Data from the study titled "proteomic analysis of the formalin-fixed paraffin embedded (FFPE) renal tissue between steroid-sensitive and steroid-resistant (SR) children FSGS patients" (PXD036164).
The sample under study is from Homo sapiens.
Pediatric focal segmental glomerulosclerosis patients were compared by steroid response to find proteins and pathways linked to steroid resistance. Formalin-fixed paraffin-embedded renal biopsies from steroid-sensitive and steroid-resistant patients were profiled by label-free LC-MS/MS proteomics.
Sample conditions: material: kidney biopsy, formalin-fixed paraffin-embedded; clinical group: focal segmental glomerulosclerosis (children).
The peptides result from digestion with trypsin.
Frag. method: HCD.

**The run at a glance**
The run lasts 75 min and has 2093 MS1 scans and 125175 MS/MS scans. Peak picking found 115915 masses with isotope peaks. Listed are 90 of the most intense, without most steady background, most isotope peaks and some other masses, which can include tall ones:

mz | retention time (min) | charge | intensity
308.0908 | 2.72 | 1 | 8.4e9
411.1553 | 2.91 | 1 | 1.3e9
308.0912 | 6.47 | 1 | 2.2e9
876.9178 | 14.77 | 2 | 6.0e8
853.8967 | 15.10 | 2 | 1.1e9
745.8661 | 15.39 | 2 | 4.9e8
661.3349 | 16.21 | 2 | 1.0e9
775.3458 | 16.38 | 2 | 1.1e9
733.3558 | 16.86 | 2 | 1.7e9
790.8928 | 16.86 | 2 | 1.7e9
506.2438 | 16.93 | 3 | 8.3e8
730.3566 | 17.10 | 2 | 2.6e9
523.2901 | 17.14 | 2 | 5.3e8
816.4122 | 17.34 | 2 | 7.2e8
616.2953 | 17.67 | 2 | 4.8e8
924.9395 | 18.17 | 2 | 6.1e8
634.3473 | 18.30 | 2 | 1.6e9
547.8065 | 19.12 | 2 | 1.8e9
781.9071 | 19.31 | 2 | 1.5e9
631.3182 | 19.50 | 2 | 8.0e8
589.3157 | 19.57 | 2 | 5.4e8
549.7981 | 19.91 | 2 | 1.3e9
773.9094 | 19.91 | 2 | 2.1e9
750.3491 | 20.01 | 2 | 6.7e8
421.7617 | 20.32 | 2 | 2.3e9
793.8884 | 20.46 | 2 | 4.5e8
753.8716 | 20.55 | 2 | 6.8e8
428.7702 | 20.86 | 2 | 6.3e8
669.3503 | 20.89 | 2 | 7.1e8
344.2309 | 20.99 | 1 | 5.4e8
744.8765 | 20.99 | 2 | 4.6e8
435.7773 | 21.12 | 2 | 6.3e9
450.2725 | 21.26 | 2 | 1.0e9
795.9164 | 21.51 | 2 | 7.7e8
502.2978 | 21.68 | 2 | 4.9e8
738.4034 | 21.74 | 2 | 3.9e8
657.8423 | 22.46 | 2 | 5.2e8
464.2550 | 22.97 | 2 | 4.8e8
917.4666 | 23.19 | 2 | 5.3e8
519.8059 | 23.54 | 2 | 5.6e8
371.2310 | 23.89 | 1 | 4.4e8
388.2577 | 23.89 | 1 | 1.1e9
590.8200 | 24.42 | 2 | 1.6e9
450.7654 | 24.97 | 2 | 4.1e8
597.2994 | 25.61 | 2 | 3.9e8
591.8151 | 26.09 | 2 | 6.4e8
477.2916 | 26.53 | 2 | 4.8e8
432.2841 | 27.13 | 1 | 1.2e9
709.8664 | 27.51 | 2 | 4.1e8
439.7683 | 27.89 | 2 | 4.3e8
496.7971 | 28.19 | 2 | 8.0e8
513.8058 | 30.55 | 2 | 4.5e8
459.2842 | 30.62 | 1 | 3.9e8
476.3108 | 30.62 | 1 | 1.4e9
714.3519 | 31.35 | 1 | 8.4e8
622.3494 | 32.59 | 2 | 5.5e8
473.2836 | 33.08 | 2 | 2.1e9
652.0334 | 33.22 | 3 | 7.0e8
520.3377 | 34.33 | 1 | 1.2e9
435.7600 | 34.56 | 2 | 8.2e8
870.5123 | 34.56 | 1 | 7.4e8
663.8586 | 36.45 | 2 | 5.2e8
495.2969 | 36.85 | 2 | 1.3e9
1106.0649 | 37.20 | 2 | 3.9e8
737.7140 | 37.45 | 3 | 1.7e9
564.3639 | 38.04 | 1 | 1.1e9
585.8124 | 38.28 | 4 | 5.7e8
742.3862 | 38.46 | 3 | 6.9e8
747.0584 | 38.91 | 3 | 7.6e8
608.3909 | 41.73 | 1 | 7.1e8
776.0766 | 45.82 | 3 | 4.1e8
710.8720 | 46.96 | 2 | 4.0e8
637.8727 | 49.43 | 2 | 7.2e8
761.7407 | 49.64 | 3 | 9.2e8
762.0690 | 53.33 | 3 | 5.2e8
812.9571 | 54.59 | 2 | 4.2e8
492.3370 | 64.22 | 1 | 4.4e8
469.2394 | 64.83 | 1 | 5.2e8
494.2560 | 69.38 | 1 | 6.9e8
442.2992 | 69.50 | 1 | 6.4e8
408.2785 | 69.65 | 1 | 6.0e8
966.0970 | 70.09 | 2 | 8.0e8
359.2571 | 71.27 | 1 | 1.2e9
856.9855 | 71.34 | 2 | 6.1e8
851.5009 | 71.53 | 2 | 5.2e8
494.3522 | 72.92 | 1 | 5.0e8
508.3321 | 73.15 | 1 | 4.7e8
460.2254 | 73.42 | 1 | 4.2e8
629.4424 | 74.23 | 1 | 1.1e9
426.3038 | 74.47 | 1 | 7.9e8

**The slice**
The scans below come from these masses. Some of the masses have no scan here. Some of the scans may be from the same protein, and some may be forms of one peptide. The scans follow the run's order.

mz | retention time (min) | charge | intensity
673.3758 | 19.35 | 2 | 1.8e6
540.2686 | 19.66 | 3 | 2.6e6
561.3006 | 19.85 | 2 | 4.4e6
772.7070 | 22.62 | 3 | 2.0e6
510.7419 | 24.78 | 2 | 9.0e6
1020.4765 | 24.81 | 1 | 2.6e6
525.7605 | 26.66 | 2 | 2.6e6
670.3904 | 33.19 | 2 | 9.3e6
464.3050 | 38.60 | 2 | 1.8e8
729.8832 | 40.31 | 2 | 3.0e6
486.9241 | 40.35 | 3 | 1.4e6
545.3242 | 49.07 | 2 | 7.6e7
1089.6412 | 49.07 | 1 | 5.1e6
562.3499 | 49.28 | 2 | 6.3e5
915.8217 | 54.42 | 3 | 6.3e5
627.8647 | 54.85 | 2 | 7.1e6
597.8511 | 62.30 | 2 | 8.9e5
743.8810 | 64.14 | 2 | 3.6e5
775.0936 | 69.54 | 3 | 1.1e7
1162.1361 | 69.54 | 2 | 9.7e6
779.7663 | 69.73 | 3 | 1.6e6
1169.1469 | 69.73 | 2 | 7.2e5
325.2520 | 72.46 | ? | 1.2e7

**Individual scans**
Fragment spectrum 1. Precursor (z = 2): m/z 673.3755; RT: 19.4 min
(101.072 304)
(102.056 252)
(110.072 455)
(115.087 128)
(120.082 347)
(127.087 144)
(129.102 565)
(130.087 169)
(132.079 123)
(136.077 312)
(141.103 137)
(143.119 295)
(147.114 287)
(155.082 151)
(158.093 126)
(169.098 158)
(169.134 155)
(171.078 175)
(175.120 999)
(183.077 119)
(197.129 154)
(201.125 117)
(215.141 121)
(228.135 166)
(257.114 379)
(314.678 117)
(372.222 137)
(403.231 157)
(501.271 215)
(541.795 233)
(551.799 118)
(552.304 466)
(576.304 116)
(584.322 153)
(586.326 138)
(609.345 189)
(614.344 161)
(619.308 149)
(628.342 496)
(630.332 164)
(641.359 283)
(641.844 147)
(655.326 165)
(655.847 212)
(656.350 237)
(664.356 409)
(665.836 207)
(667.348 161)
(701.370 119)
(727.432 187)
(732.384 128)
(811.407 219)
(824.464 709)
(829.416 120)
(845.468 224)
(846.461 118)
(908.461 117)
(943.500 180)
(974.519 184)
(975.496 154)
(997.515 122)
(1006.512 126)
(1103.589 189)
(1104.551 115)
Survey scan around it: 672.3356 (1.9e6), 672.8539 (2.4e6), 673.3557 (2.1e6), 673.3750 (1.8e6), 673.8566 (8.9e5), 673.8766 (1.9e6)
Candidates:
1. GASK(+28.03)EILSEVER [0.90]
Fragment matches: {"y1+": 175.120, "y3+": 403.231, "y5+": 619.308, "y6+": 732.384, "y7+": 845.468, "y8+": 974.519, "y10++": 609.345, "b4+": 372.222, "b5+": 501.271, "b6+": 614.344, "b7+": 727.432, "b9+": 943.500, "b11++": 586.326, "y1-NH3+": 158.093, "a2+": 101.072, "precursor-H2O++": 664.356, "immonium E": 102.056}

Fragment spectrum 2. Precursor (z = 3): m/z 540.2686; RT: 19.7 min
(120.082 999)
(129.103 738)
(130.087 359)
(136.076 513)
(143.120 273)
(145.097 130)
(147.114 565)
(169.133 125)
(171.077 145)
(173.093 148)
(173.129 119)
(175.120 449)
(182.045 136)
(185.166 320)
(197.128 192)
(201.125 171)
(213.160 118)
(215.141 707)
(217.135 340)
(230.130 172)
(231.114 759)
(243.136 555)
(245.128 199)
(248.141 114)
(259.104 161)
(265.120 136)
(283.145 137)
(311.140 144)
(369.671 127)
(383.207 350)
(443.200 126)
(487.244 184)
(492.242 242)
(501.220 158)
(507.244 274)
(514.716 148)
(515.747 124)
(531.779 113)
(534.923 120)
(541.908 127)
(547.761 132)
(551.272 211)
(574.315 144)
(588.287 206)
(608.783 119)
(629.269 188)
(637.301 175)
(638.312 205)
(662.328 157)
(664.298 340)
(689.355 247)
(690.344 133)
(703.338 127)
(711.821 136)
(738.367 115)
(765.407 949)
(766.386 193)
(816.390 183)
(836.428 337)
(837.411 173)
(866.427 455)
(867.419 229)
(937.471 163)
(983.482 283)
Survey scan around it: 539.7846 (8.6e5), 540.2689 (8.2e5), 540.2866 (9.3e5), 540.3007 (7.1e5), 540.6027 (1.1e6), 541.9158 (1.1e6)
Candidates:
1. VPFYEPSHAEEVSK [0.90]
Fragment matches: {"y1+": 147.114, "y6+": 662.328, "y9+": 983.482, "y9++": 492.242, "y12++": 711.821, "b2+": 197.128, "y1-H2O+": 129.103, "y1-NH3+": 130.087, "y10-H2O++": 547.761, "a2+": 169.133, "immonium F": 120.082, "immonium Y": 136.076}

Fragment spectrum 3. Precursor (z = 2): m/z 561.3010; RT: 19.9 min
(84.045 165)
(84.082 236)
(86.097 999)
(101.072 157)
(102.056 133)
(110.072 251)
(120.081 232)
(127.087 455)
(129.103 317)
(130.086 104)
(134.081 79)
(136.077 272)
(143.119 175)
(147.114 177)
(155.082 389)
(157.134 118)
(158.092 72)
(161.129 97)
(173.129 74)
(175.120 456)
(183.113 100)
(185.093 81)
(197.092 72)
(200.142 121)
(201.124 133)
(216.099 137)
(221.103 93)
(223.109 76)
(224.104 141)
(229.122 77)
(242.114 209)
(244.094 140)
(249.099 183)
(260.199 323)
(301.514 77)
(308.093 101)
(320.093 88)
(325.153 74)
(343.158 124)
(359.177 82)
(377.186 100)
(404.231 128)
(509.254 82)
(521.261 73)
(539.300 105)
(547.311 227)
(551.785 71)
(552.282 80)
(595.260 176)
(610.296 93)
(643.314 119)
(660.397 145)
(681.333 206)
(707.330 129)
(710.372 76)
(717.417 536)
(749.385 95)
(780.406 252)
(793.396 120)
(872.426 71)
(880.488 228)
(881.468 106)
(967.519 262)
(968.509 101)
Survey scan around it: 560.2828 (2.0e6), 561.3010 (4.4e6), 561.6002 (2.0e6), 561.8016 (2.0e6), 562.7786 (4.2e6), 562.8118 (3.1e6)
Candidates:
1. GPSYGLSAE(+14.02)VK [0.40]
2. GPSYGLSAEVK(+14.02) [0.25]
The fragments leave the site open.
Fragment matches (first sequence): {"y1+": 147.114, "y5+": 547.311, "y6+": 660.397, "y7+": 717.417, "y8+": 880.488, "y9+": 967.519, "b2+": 155.082, "b3+": 242.114, "y1-H2O+": 129.103, "y1-NH3+": 130.086, "b3-H2O+": 224.104, "a2+": 127.087, "precursor-H2O++": 552.282, "immonium K-NH3": 84.082, "immonium L/I": 86.097, "immonium Y": 136.077}

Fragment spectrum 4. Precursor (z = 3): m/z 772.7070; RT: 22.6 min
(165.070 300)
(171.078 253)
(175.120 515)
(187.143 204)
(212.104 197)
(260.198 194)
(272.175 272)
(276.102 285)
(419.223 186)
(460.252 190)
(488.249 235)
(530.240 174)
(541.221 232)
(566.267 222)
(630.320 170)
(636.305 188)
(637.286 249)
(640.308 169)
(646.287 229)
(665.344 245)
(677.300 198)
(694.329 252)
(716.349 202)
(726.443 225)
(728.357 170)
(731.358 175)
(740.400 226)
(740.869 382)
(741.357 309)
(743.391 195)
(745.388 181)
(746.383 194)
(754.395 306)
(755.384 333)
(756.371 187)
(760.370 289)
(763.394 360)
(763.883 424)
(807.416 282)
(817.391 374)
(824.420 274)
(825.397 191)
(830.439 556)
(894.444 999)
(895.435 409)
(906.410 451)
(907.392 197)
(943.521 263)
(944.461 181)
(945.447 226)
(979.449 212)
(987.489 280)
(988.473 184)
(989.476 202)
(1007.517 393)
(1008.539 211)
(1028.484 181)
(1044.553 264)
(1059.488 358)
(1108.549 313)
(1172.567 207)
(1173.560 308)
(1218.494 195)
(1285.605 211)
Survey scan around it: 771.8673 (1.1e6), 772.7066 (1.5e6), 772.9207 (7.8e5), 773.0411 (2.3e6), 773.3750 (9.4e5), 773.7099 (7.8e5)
Candidates:
1. M(+15.99)QTDKPFDQTTISLQM(+15.99)GTNK [0.90]
Fragment matches: {"y4+": 419.223, "y5+": 566.267, "y6+": 694.329, "y7+": 807.416, "y8+": 894.444, "y9+": 1007.517, "y10+": 1108.549, "b2+": 276.102, "b18++": 1028.484, "y6-NH3+": 677.300, "y8-CH4SO+": 830.439, "b2-CH4SO+": 212.104, "b11-H2O++": 646.287}

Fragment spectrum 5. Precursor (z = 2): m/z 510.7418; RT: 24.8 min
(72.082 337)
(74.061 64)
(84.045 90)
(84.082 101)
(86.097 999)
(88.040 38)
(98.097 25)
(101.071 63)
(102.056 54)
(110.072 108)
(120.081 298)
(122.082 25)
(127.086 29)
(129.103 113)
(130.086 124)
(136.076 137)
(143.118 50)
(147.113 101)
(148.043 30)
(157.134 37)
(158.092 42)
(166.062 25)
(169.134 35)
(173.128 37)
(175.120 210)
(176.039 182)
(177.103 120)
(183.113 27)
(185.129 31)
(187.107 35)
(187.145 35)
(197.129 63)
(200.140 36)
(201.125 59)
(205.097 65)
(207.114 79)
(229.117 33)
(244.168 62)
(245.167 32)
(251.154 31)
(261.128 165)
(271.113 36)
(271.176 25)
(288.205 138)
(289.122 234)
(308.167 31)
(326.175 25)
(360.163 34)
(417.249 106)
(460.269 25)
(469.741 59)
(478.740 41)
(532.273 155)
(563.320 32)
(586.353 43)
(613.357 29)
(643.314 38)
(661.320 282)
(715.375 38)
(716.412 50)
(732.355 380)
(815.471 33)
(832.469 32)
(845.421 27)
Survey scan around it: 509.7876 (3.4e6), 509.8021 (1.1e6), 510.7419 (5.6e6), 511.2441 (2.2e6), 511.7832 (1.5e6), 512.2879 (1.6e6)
Candidates:
1. (+27.99)-M(+15.99)LAEDELR [0.90]
Fragment matches: {"y1+": 175.120, "y2+": 288.205, "y3+": 417.249, "y4+": 532.273, "y5+": 661.320, "y6+": 732.355, "b1+": 176.039, "b2+": 289.122, "b3+": 360.163, "y1-NH3+": 158.092, "y2-NH3+": 271.176, "y5-H2O+": 643.314, "b2-H2O+": 271.113, "a1+": 148.043, "a2+": 261.128, "precursor-CH4SO++": 478.740, "internal LA-CO": 157.134, "internal LA": 185.129, "immonium E-H2O": 84.045, "immonium L/I": 86.097, "immonium D": 88.040, "immonium E": 102.056}

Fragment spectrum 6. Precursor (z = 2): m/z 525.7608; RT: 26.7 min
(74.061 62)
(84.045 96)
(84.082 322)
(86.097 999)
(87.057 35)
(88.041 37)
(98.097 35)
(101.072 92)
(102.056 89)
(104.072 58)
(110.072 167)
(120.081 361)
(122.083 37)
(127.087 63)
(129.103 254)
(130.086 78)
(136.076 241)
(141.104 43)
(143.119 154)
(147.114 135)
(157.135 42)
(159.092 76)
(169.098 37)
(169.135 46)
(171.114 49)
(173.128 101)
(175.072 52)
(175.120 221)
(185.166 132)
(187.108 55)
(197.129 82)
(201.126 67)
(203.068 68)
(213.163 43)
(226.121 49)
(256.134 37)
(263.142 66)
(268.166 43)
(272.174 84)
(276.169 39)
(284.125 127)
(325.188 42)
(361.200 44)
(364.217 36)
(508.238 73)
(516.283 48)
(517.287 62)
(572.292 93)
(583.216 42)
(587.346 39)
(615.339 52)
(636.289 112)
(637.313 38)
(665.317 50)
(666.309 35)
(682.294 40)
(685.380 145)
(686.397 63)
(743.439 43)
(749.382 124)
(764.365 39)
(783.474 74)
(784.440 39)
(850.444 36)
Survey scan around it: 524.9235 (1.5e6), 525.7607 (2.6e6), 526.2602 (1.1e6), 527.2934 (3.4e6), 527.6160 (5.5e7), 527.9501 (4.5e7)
Candidates:
1. DSVLQM(+15.99)WR [0.99]
Fragment matches: {"y1+": 175.120, "y2+": 361.200, "y3+": 508.238, "y5+": 749.382, "b2+": 203.068, "y5-CH4SO+": 685.380, "b3-H2O+": 284.125, "a1+": 88.041, "a2+": 175.072, "immonium Q-NH3": 84.045, "immonium L/I": 86.097, "immonium Q": 101.072, "immonium W": 159.092}

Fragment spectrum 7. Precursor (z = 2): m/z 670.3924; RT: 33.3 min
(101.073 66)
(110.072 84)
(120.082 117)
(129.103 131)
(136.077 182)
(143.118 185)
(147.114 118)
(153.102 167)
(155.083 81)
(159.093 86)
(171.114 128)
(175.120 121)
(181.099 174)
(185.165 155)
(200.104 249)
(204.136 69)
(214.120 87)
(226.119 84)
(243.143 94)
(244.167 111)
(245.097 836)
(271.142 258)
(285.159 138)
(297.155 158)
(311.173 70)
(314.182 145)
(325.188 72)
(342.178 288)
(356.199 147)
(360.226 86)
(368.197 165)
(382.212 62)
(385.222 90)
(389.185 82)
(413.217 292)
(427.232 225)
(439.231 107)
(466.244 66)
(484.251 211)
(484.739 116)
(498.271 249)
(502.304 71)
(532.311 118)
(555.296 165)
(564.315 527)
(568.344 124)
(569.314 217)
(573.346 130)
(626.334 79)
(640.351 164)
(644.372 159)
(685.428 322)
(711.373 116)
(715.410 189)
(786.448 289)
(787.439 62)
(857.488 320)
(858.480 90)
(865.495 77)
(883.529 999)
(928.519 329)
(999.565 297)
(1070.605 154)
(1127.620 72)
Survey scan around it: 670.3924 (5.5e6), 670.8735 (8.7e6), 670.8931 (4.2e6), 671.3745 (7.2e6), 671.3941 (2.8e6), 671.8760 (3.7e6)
Candidates:
1. AAAAAAAAAARARAR [0.90]
Fragment matches: {"y1+": 175.120, "b3+": 214.120, "b4+": 285.159, "b5+": 356.199, "b6+": 427.232, "b7+": 498.271, "b8+": 569.314, "b9+": 640.351, "b10+": 711.373}

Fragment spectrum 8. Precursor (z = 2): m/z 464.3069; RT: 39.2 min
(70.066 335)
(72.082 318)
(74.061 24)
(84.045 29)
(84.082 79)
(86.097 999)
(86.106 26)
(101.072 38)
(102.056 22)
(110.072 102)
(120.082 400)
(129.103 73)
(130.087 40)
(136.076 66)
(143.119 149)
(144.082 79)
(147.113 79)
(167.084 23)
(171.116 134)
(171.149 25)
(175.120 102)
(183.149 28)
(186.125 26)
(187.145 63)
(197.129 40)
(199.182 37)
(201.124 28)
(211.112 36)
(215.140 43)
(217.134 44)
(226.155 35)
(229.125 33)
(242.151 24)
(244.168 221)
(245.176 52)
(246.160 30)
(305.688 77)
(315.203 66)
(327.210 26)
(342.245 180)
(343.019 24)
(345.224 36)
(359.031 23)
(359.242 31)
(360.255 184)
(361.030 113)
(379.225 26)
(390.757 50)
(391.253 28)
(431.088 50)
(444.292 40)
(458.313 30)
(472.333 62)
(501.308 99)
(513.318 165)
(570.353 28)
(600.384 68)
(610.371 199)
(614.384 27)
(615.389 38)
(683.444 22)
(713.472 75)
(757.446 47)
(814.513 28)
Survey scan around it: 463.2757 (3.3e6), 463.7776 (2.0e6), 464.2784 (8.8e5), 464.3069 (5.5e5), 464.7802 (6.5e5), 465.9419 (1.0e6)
Candidates:
1. LTLQILAR [0.99]
Fragment matches: {"y1+": 175.120, "y2+": 246.160, "y3+": 359.242, "y4+": 472.333, "y5+": 600.384, "y6+": 713.472, "y7+": 814.513, "b2+": 215.140, "b2-H2O+": 197.129, "a2+": 187.145, "immonium T": 74.061, "immonium Q-NH3": 84.045, "immonium L/I": 86.097, "immonium Q": 101.072}

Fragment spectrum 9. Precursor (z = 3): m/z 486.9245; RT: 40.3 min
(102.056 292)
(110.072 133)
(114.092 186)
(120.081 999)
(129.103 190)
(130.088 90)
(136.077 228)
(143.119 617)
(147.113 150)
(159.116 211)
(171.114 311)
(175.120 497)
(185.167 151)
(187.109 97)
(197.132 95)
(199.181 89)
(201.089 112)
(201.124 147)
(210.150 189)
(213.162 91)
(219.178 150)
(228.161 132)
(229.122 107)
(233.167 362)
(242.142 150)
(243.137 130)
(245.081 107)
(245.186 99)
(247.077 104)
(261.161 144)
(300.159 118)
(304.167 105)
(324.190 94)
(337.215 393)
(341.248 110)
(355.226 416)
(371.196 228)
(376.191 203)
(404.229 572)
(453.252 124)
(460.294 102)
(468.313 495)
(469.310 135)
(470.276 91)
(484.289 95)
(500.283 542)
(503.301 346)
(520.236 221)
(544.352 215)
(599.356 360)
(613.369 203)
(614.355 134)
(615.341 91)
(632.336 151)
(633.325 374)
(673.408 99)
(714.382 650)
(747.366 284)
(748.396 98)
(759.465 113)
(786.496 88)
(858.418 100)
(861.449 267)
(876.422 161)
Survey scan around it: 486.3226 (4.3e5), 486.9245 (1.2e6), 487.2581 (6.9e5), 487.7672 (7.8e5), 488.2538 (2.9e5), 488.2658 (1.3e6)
Candidates:
1. GLEAIVEDEVTQR [0.99]
Fragment matches: {"y1+": 175.120, "y3+": 404.229, "y4+": 503.301, "y5+": 632.336, "y6+": 747.366, "y7+": 876.422, "b2+": 171.114, "b3+": 300.159, "b4+": 371.196, "b5+": 484.289, "y7-H2O+": 858.418, "a2+": 143.119, "immonium E": 102.056}

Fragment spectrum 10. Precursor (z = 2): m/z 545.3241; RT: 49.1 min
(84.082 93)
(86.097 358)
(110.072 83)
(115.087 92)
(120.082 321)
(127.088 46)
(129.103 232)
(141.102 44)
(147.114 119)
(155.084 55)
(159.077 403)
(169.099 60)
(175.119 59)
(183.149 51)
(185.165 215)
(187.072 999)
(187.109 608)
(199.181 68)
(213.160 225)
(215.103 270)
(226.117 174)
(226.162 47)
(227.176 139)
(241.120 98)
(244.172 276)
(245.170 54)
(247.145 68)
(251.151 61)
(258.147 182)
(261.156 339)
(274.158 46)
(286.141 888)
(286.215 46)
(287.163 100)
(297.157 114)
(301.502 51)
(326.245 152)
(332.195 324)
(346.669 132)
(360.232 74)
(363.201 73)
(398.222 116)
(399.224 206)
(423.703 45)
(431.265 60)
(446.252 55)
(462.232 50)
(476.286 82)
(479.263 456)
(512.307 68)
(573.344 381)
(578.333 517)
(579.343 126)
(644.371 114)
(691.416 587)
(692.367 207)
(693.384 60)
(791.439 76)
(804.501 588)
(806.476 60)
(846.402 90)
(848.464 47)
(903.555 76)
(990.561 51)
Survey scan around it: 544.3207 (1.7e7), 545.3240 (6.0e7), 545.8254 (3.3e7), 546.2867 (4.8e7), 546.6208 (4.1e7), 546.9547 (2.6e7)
Candidates:
1. DAVLLVFANK [0.99]
Fragment matches: {"y1+": 147.114, "y2+": 261.156, "y3+": 332.195, "y4+": 479.263, "y5+": 578.333, "y6+": 691.416, "y7+": 804.501, "b2+": 187.072, "b3+": 286.141, "b4+": 399.224, "b5+": 512.307, "y1-H2O+": 129.103, "y4-NH3+": 462.232, "a2+": 159.077, "a3+": 258.147, "internal VL-CO": 185.165, "internal LL-CO": 199.181, "internal VL": 213.160, "internal LL": 227.176, "internal VF": 247.145, "internal VLL": 326.245, "internal LVF": 360.232, "internal LVFA": 431.265, "immonium K-NH3": 84.082, "immonium L/I": 86.097, "immonium F": 120.082}

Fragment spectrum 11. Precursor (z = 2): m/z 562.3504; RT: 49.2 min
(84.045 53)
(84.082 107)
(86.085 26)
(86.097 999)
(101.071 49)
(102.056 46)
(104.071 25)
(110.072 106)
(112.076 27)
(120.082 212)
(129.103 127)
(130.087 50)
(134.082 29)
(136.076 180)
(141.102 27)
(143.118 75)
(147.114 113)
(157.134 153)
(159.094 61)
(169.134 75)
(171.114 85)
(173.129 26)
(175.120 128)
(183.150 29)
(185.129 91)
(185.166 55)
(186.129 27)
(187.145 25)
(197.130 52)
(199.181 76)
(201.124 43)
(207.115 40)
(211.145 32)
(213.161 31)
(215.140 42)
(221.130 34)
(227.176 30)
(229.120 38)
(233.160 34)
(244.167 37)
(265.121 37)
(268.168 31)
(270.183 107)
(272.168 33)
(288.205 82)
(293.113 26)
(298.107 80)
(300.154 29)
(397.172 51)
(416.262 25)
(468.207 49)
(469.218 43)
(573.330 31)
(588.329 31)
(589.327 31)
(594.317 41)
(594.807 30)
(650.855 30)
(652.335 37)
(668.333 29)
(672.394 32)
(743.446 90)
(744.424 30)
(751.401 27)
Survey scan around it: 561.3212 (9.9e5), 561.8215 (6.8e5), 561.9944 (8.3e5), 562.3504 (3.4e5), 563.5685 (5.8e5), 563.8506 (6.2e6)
Candidates: unidentified

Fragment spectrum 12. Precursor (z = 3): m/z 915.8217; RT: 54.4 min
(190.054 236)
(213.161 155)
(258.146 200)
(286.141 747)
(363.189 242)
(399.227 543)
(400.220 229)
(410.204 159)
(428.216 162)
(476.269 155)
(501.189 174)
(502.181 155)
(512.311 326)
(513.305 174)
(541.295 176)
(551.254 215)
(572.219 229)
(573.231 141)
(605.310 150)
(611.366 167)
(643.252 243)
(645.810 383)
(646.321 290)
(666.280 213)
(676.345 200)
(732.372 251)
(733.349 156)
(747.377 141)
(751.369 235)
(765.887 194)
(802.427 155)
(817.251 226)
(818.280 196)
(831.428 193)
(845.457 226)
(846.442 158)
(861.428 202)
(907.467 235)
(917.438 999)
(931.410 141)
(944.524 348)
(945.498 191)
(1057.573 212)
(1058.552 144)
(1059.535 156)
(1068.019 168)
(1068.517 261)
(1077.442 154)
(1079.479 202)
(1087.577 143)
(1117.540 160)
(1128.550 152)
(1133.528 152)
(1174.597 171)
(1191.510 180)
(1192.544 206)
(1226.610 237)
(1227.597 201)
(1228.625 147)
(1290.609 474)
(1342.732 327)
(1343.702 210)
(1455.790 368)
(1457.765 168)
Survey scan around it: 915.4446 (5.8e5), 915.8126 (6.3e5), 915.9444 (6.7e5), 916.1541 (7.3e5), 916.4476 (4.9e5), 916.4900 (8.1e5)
Against scan 10, this peptide measures about 1655.81 Da heavier. Shared peaks include scan 10's b3+, b4+ and b5+.
Candidates:
1. DAVLLVFANK(+28.03)QDLPNAM(+15.99)NAAEITDK [0.70]
2. DAVLLVFANK(+28.03)QDLP(+15.99)NAMNAAEITDK [0.10]
The fragments leave the site open.
Fragment matches (first sequence): {"y3+": 363.189, "y4+": 476.269, "y5+": 605.310, "y6+": 676.345, "y7+": 747.377, "y8+": 861.428, "y12+": 1290.609, "y12++": 645.810, "y19++": 1068.019, "y20++": 1117.540, "b3+": 286.141, "b4+": 399.227, "b5+": 512.311, "b6+": 611.366, "b12+": 1342.732, "a3+": 258.146, "internal K(+28.03)QD": 400.220, "internal K(+28.03)QDL": 513.305, "y19++ isotope": 1068.517}

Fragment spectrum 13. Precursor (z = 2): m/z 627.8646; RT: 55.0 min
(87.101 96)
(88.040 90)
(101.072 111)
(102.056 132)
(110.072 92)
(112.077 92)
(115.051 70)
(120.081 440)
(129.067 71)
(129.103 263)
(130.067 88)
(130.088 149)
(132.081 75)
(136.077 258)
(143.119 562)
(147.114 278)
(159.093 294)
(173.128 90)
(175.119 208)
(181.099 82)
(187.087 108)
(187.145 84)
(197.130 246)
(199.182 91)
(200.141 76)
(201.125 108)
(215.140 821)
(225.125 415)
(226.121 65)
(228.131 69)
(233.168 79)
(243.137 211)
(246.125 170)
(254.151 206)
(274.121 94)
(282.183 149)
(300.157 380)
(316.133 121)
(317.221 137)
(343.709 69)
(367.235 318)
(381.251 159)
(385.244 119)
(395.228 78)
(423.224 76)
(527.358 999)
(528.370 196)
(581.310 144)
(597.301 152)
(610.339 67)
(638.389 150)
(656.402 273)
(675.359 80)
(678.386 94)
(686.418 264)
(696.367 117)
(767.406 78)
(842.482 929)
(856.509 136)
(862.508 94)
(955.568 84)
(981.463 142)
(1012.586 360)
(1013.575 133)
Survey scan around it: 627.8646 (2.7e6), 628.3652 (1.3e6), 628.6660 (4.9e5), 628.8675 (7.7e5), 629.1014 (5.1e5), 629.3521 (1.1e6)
Candidates:
1. ELGIWEPLAVK [0.99]
Fragment matches: {"y1+": 147.114, "y3+": 317.221, "y5+": 527.358, "y6+": 656.402, "y7+": 842.482, "y8+": 955.568, "y9+": 1012.586, "b2+": 243.137, "b3+": 300.157, "y1-H2O+": 129.103, "y1-NH3+": 130.088, "y6-H2O+": 638.389, "b2-H2O+": 225.125, "b4-H2O+": 395.228, "b5-H2O+": 581.310, "a1+": 102.056, "a2+": 215.140, "internal PLA": 282.183, "internal WE": 316.133, "internal PLAV": 381.251, "immonium W": 159.093}

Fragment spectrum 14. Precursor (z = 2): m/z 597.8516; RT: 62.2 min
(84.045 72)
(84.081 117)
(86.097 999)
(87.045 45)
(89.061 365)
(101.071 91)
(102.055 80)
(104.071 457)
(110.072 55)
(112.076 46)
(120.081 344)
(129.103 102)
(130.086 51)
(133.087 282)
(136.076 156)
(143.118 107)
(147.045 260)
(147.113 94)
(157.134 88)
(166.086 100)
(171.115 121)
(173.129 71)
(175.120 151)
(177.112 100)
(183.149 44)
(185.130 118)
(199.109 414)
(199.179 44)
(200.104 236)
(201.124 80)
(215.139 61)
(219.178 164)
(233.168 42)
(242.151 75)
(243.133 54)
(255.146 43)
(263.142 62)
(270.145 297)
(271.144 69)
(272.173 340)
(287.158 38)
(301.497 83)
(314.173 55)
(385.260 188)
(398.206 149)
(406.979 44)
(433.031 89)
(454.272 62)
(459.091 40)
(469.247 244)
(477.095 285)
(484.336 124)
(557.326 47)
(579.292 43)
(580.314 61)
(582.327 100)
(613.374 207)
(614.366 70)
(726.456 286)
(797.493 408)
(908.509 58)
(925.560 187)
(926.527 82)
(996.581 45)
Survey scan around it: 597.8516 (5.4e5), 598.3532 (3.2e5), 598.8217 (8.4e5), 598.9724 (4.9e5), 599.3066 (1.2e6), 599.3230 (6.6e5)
Candidates:
1. (+27.99)-AVAQALEVIPR [0.85]
Fragment matches: {"y1+": 175.120, "y2+": 272.173, "y3+": 385.260, "y4+": 484.336, "y5+": 613.374, "y6+": 726.456, "y7+": 797.493, "y8+": 925.560, "y9+": 996.581, "b2+": 199.109, "b3+": 270.145, "b4+": 398.206, "b5+": 469.247, "b6+": 582.327, "y2-NH3+": 255.146, "y8-H2O++": 454.272, "a2+": 171.115, "a3+": 242.151, "internal AL-CO": 157.134, "internal AL": 185.130, "internal AQ": 200.104, "internal AQA": 271.144, "internal ALE": 314.173, "immonium E-H2O": 84.045, "immonium L/I": 86.097, "immonium Q": 101.071, "immonium E": 102.055}

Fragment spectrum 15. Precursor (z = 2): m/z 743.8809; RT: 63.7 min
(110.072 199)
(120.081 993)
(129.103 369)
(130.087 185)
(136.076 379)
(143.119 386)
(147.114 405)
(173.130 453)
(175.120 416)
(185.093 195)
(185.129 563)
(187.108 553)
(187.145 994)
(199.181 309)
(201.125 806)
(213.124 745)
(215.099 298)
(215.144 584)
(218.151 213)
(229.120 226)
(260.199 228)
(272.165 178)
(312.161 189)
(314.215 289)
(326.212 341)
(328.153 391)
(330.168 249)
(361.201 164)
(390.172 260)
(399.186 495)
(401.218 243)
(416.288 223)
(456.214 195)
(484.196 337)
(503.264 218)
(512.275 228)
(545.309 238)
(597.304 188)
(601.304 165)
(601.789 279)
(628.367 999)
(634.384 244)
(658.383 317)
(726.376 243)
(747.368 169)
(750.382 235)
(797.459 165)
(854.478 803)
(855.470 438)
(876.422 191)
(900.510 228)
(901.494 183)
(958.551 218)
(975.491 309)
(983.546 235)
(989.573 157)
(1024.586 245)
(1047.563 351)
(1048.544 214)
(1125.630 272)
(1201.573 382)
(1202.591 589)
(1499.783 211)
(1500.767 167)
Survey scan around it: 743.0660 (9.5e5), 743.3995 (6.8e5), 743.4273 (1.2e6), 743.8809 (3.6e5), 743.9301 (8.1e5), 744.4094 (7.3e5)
Candidates:
1. (+27.99)-GLEAIVEDEVTQR [0.40]
Fragment matches: {"y1+": 175.120, "y6+": 747.368, "y8+": 975.491, "b3+": 328.153, "b4+": 399.186, "b5+": 512.275}

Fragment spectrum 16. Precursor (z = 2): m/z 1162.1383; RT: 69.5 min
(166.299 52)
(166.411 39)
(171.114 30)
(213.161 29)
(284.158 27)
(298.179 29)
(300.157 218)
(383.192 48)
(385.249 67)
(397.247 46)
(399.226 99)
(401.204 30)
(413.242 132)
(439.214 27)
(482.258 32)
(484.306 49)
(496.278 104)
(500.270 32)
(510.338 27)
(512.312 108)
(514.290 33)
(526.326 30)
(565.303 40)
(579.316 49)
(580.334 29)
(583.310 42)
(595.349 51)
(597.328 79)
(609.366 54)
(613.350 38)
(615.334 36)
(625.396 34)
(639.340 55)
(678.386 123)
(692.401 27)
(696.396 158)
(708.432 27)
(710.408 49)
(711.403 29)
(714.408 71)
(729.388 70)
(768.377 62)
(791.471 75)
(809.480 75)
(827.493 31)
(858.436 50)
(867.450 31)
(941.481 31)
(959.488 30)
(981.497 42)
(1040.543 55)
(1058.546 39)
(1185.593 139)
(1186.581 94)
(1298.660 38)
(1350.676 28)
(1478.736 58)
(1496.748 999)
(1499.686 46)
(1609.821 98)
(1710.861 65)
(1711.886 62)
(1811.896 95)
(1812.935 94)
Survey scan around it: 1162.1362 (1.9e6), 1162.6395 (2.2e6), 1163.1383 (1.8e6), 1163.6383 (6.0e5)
Candidates:
1. LGEIVTTIPTIGFNVETVEYK [0.99]
Fragment matches: {"y3+": 439.214, "y5+": 639.340, "y6+": 768.377, "y7+": 867.450, "y8+": 981.497, "y10+": 1185.593, "y11+": 1298.660, "y13+": 1496.748, "y14+": 1609.821, "b2+": 171.114, "b3+": 300.157, "b4+": 413.242, "b5+": 512.312, "b6+": 613.350, "b7+": 714.408, "b8+": 827.493, "y13-H2O+": 1478.736, "b6-H2O+": 595.349, "b7-H2O+": 696.396, "b8-H2O+": 809.480, "a4+": 385.249, "internal IV": 213.161, "internal GEIV": 399.226}

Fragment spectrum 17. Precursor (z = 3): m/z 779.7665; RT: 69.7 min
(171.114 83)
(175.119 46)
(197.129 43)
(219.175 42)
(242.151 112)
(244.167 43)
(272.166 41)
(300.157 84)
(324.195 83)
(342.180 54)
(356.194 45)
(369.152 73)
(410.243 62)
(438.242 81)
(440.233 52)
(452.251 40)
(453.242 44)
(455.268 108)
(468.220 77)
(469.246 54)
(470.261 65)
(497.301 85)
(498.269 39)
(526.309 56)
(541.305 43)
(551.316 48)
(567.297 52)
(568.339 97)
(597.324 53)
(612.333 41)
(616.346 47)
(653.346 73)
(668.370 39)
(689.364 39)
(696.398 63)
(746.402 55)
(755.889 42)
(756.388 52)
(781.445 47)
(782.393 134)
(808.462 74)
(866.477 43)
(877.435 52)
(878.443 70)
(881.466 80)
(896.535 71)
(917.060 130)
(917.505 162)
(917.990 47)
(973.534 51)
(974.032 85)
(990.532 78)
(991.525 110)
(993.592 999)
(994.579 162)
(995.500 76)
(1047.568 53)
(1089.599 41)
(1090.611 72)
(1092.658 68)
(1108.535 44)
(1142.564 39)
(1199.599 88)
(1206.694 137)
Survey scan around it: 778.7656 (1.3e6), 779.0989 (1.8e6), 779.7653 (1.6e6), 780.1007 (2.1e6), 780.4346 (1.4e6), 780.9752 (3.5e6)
Relative to scan 16, this peptide measures about 14.02 Da heavier. Shared peaks include that scan's b2+ and b3+. Shifted by that mass: scan 16's y5+ to 653.346, y6+ to 782.393, y7+ to 881.466, y8+ to 995.500, y10+ to 1199.599.
Candidates:
1. LGEIVTTIPTIGFNVETVEYK(+14.02) [0.65]
2. LGEIVTTIPTIGFNVETVE(+14.02)YK [0.15]
The fragments leave the site open.
Fragment matches (first sequence): {"y2+": 324.195, "y3+": 453.242, "y5+": 653.346, "y6+": 782.393, "y7+": 881.466, "y8+": 995.500, "y9+": 1142.564, "y10+": 1199.599, "y13++": 755.889, "b2+": 171.114, "b3+": 300.157, "b7-H2O+": 696.398, "y13++ isotope": 756.388}

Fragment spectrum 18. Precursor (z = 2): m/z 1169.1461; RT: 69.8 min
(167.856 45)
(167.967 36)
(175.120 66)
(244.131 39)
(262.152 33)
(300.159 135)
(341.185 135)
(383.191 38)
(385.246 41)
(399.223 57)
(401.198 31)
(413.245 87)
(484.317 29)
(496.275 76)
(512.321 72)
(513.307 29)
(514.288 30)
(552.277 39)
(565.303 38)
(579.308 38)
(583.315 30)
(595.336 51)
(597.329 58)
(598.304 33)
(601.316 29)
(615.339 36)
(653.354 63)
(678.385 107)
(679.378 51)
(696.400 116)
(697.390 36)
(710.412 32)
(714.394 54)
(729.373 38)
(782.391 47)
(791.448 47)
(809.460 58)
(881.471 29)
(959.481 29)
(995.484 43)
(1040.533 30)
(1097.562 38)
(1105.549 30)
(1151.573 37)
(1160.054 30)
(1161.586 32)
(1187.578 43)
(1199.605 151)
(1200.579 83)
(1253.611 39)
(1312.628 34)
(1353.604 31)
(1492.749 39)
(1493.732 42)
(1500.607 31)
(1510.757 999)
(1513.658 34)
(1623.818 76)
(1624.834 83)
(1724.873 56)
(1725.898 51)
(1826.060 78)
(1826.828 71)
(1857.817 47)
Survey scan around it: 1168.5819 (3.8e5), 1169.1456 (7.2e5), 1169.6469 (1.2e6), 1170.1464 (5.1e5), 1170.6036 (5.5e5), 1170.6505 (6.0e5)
Candidates:
1. LGEIVTTIPTIGFNVETVE(+14.02)YK [0.30]
2. LGEIVTTIPTIGFNVETVEYK(+14.02) [0.05]
The fragments leave the site open.
Fragment matches (first sequence): {"y5+": 653.354, "y6+": 782.391, "y7+": 881.471, "y10+": 1199.605, "y13+": 1510.757, "b3+": 300.159, "b4+": 413.245, "b5+": 512.321, "b7+": 714.394, "y13-H2O+": 1492.749, "y13-NH3+": 1493.732, "b6-H2O+": 595.336, "b7-H2O+": 696.400, "a4+": 385.246, "a5+": 484.317}

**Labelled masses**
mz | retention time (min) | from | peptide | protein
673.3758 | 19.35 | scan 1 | GASK(+28.03)EILSEVER | CCT3
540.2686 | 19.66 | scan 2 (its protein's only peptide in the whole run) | VPFYEPSHAEEVSK | ENPP3 (rests on one peptide)
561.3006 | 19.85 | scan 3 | GPSYGLSAE(+14.02)VK (only a guess) | CNN3 (or a close relative), if the peptide is right
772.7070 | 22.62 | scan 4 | M(+15.99)QTDKPFDQTTISLQM(+15.99)GTNK | CNN3
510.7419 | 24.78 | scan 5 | (+27.99)-M(+15.99)LAEDELR | ARF1 (or a close relative)
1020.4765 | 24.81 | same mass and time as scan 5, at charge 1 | (+27.99)-M(+15.99)LAEDELR | ARF1 (or a close relative)
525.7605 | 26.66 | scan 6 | DSVLQM(+15.99)WR | TMEM177
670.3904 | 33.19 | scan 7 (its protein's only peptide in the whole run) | AAAAAAAAAARARAR | ARID1B (rests on one peptide)
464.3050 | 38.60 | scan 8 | LTLQILAR | COG2
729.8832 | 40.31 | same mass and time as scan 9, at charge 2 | GLEAIVEDEVTQR | GPAT3
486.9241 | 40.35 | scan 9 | GLEAIVEDEVTQR | GPAT3
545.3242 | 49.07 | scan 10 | DAVLLVFANK | ARF1 (or a close relative)
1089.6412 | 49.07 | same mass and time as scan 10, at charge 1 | DAVLLVFANK | ARF1 (or a close relative)
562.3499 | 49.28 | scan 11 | unknown | -
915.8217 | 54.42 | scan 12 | DAVLLVFANK(+28.03)QDLPNAM(+15.99)NAAEITDK (uncertain) | ARF1 (or a close relative), if the peptide is right
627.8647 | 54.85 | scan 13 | ELGIWEPLAVK | CCT3
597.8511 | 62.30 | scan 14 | (+27.99)-AVAQALEVIPR | CCT3
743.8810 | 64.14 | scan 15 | (+27.99)-GLEAIVEDEVTQR (only a guess) | GPAT3, if the peptide is right
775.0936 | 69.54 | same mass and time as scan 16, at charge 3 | LGEIVTTIPTIGFNVETVEYK | ARF1 (or a close relative)
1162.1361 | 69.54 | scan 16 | LGEIVTTIPTIGFNVETVEYK | ARF1 (or a close relative)
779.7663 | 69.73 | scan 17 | LGEIVTTIPTIGFNVETVEYK(+14.02) (site uncertain) | ARF1 (or a close relative)
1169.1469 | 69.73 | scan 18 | LGEIVTTIPTIGFNVETVE(+14.02)YK (only a guess) | ARF1 (or a close relative), if the peptide is right
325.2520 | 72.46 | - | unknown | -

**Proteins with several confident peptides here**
- Scans 1, 13 and 14: 3 peptides of T-complex protein 1 subunit gamma (CCT3, P49368). These scans cover residues 378-389, 439-449 and 492-502 of its 545 residues.
- Scans 5, 10, 16 and 17: 3 peptides of ADP-ribosylation factor 1 (ARF1, P84077). These scans cover residues 39-59 and 110-127 of its 181 residues. Each could also come from a close relative. Scans 12 and 18 may belong here too.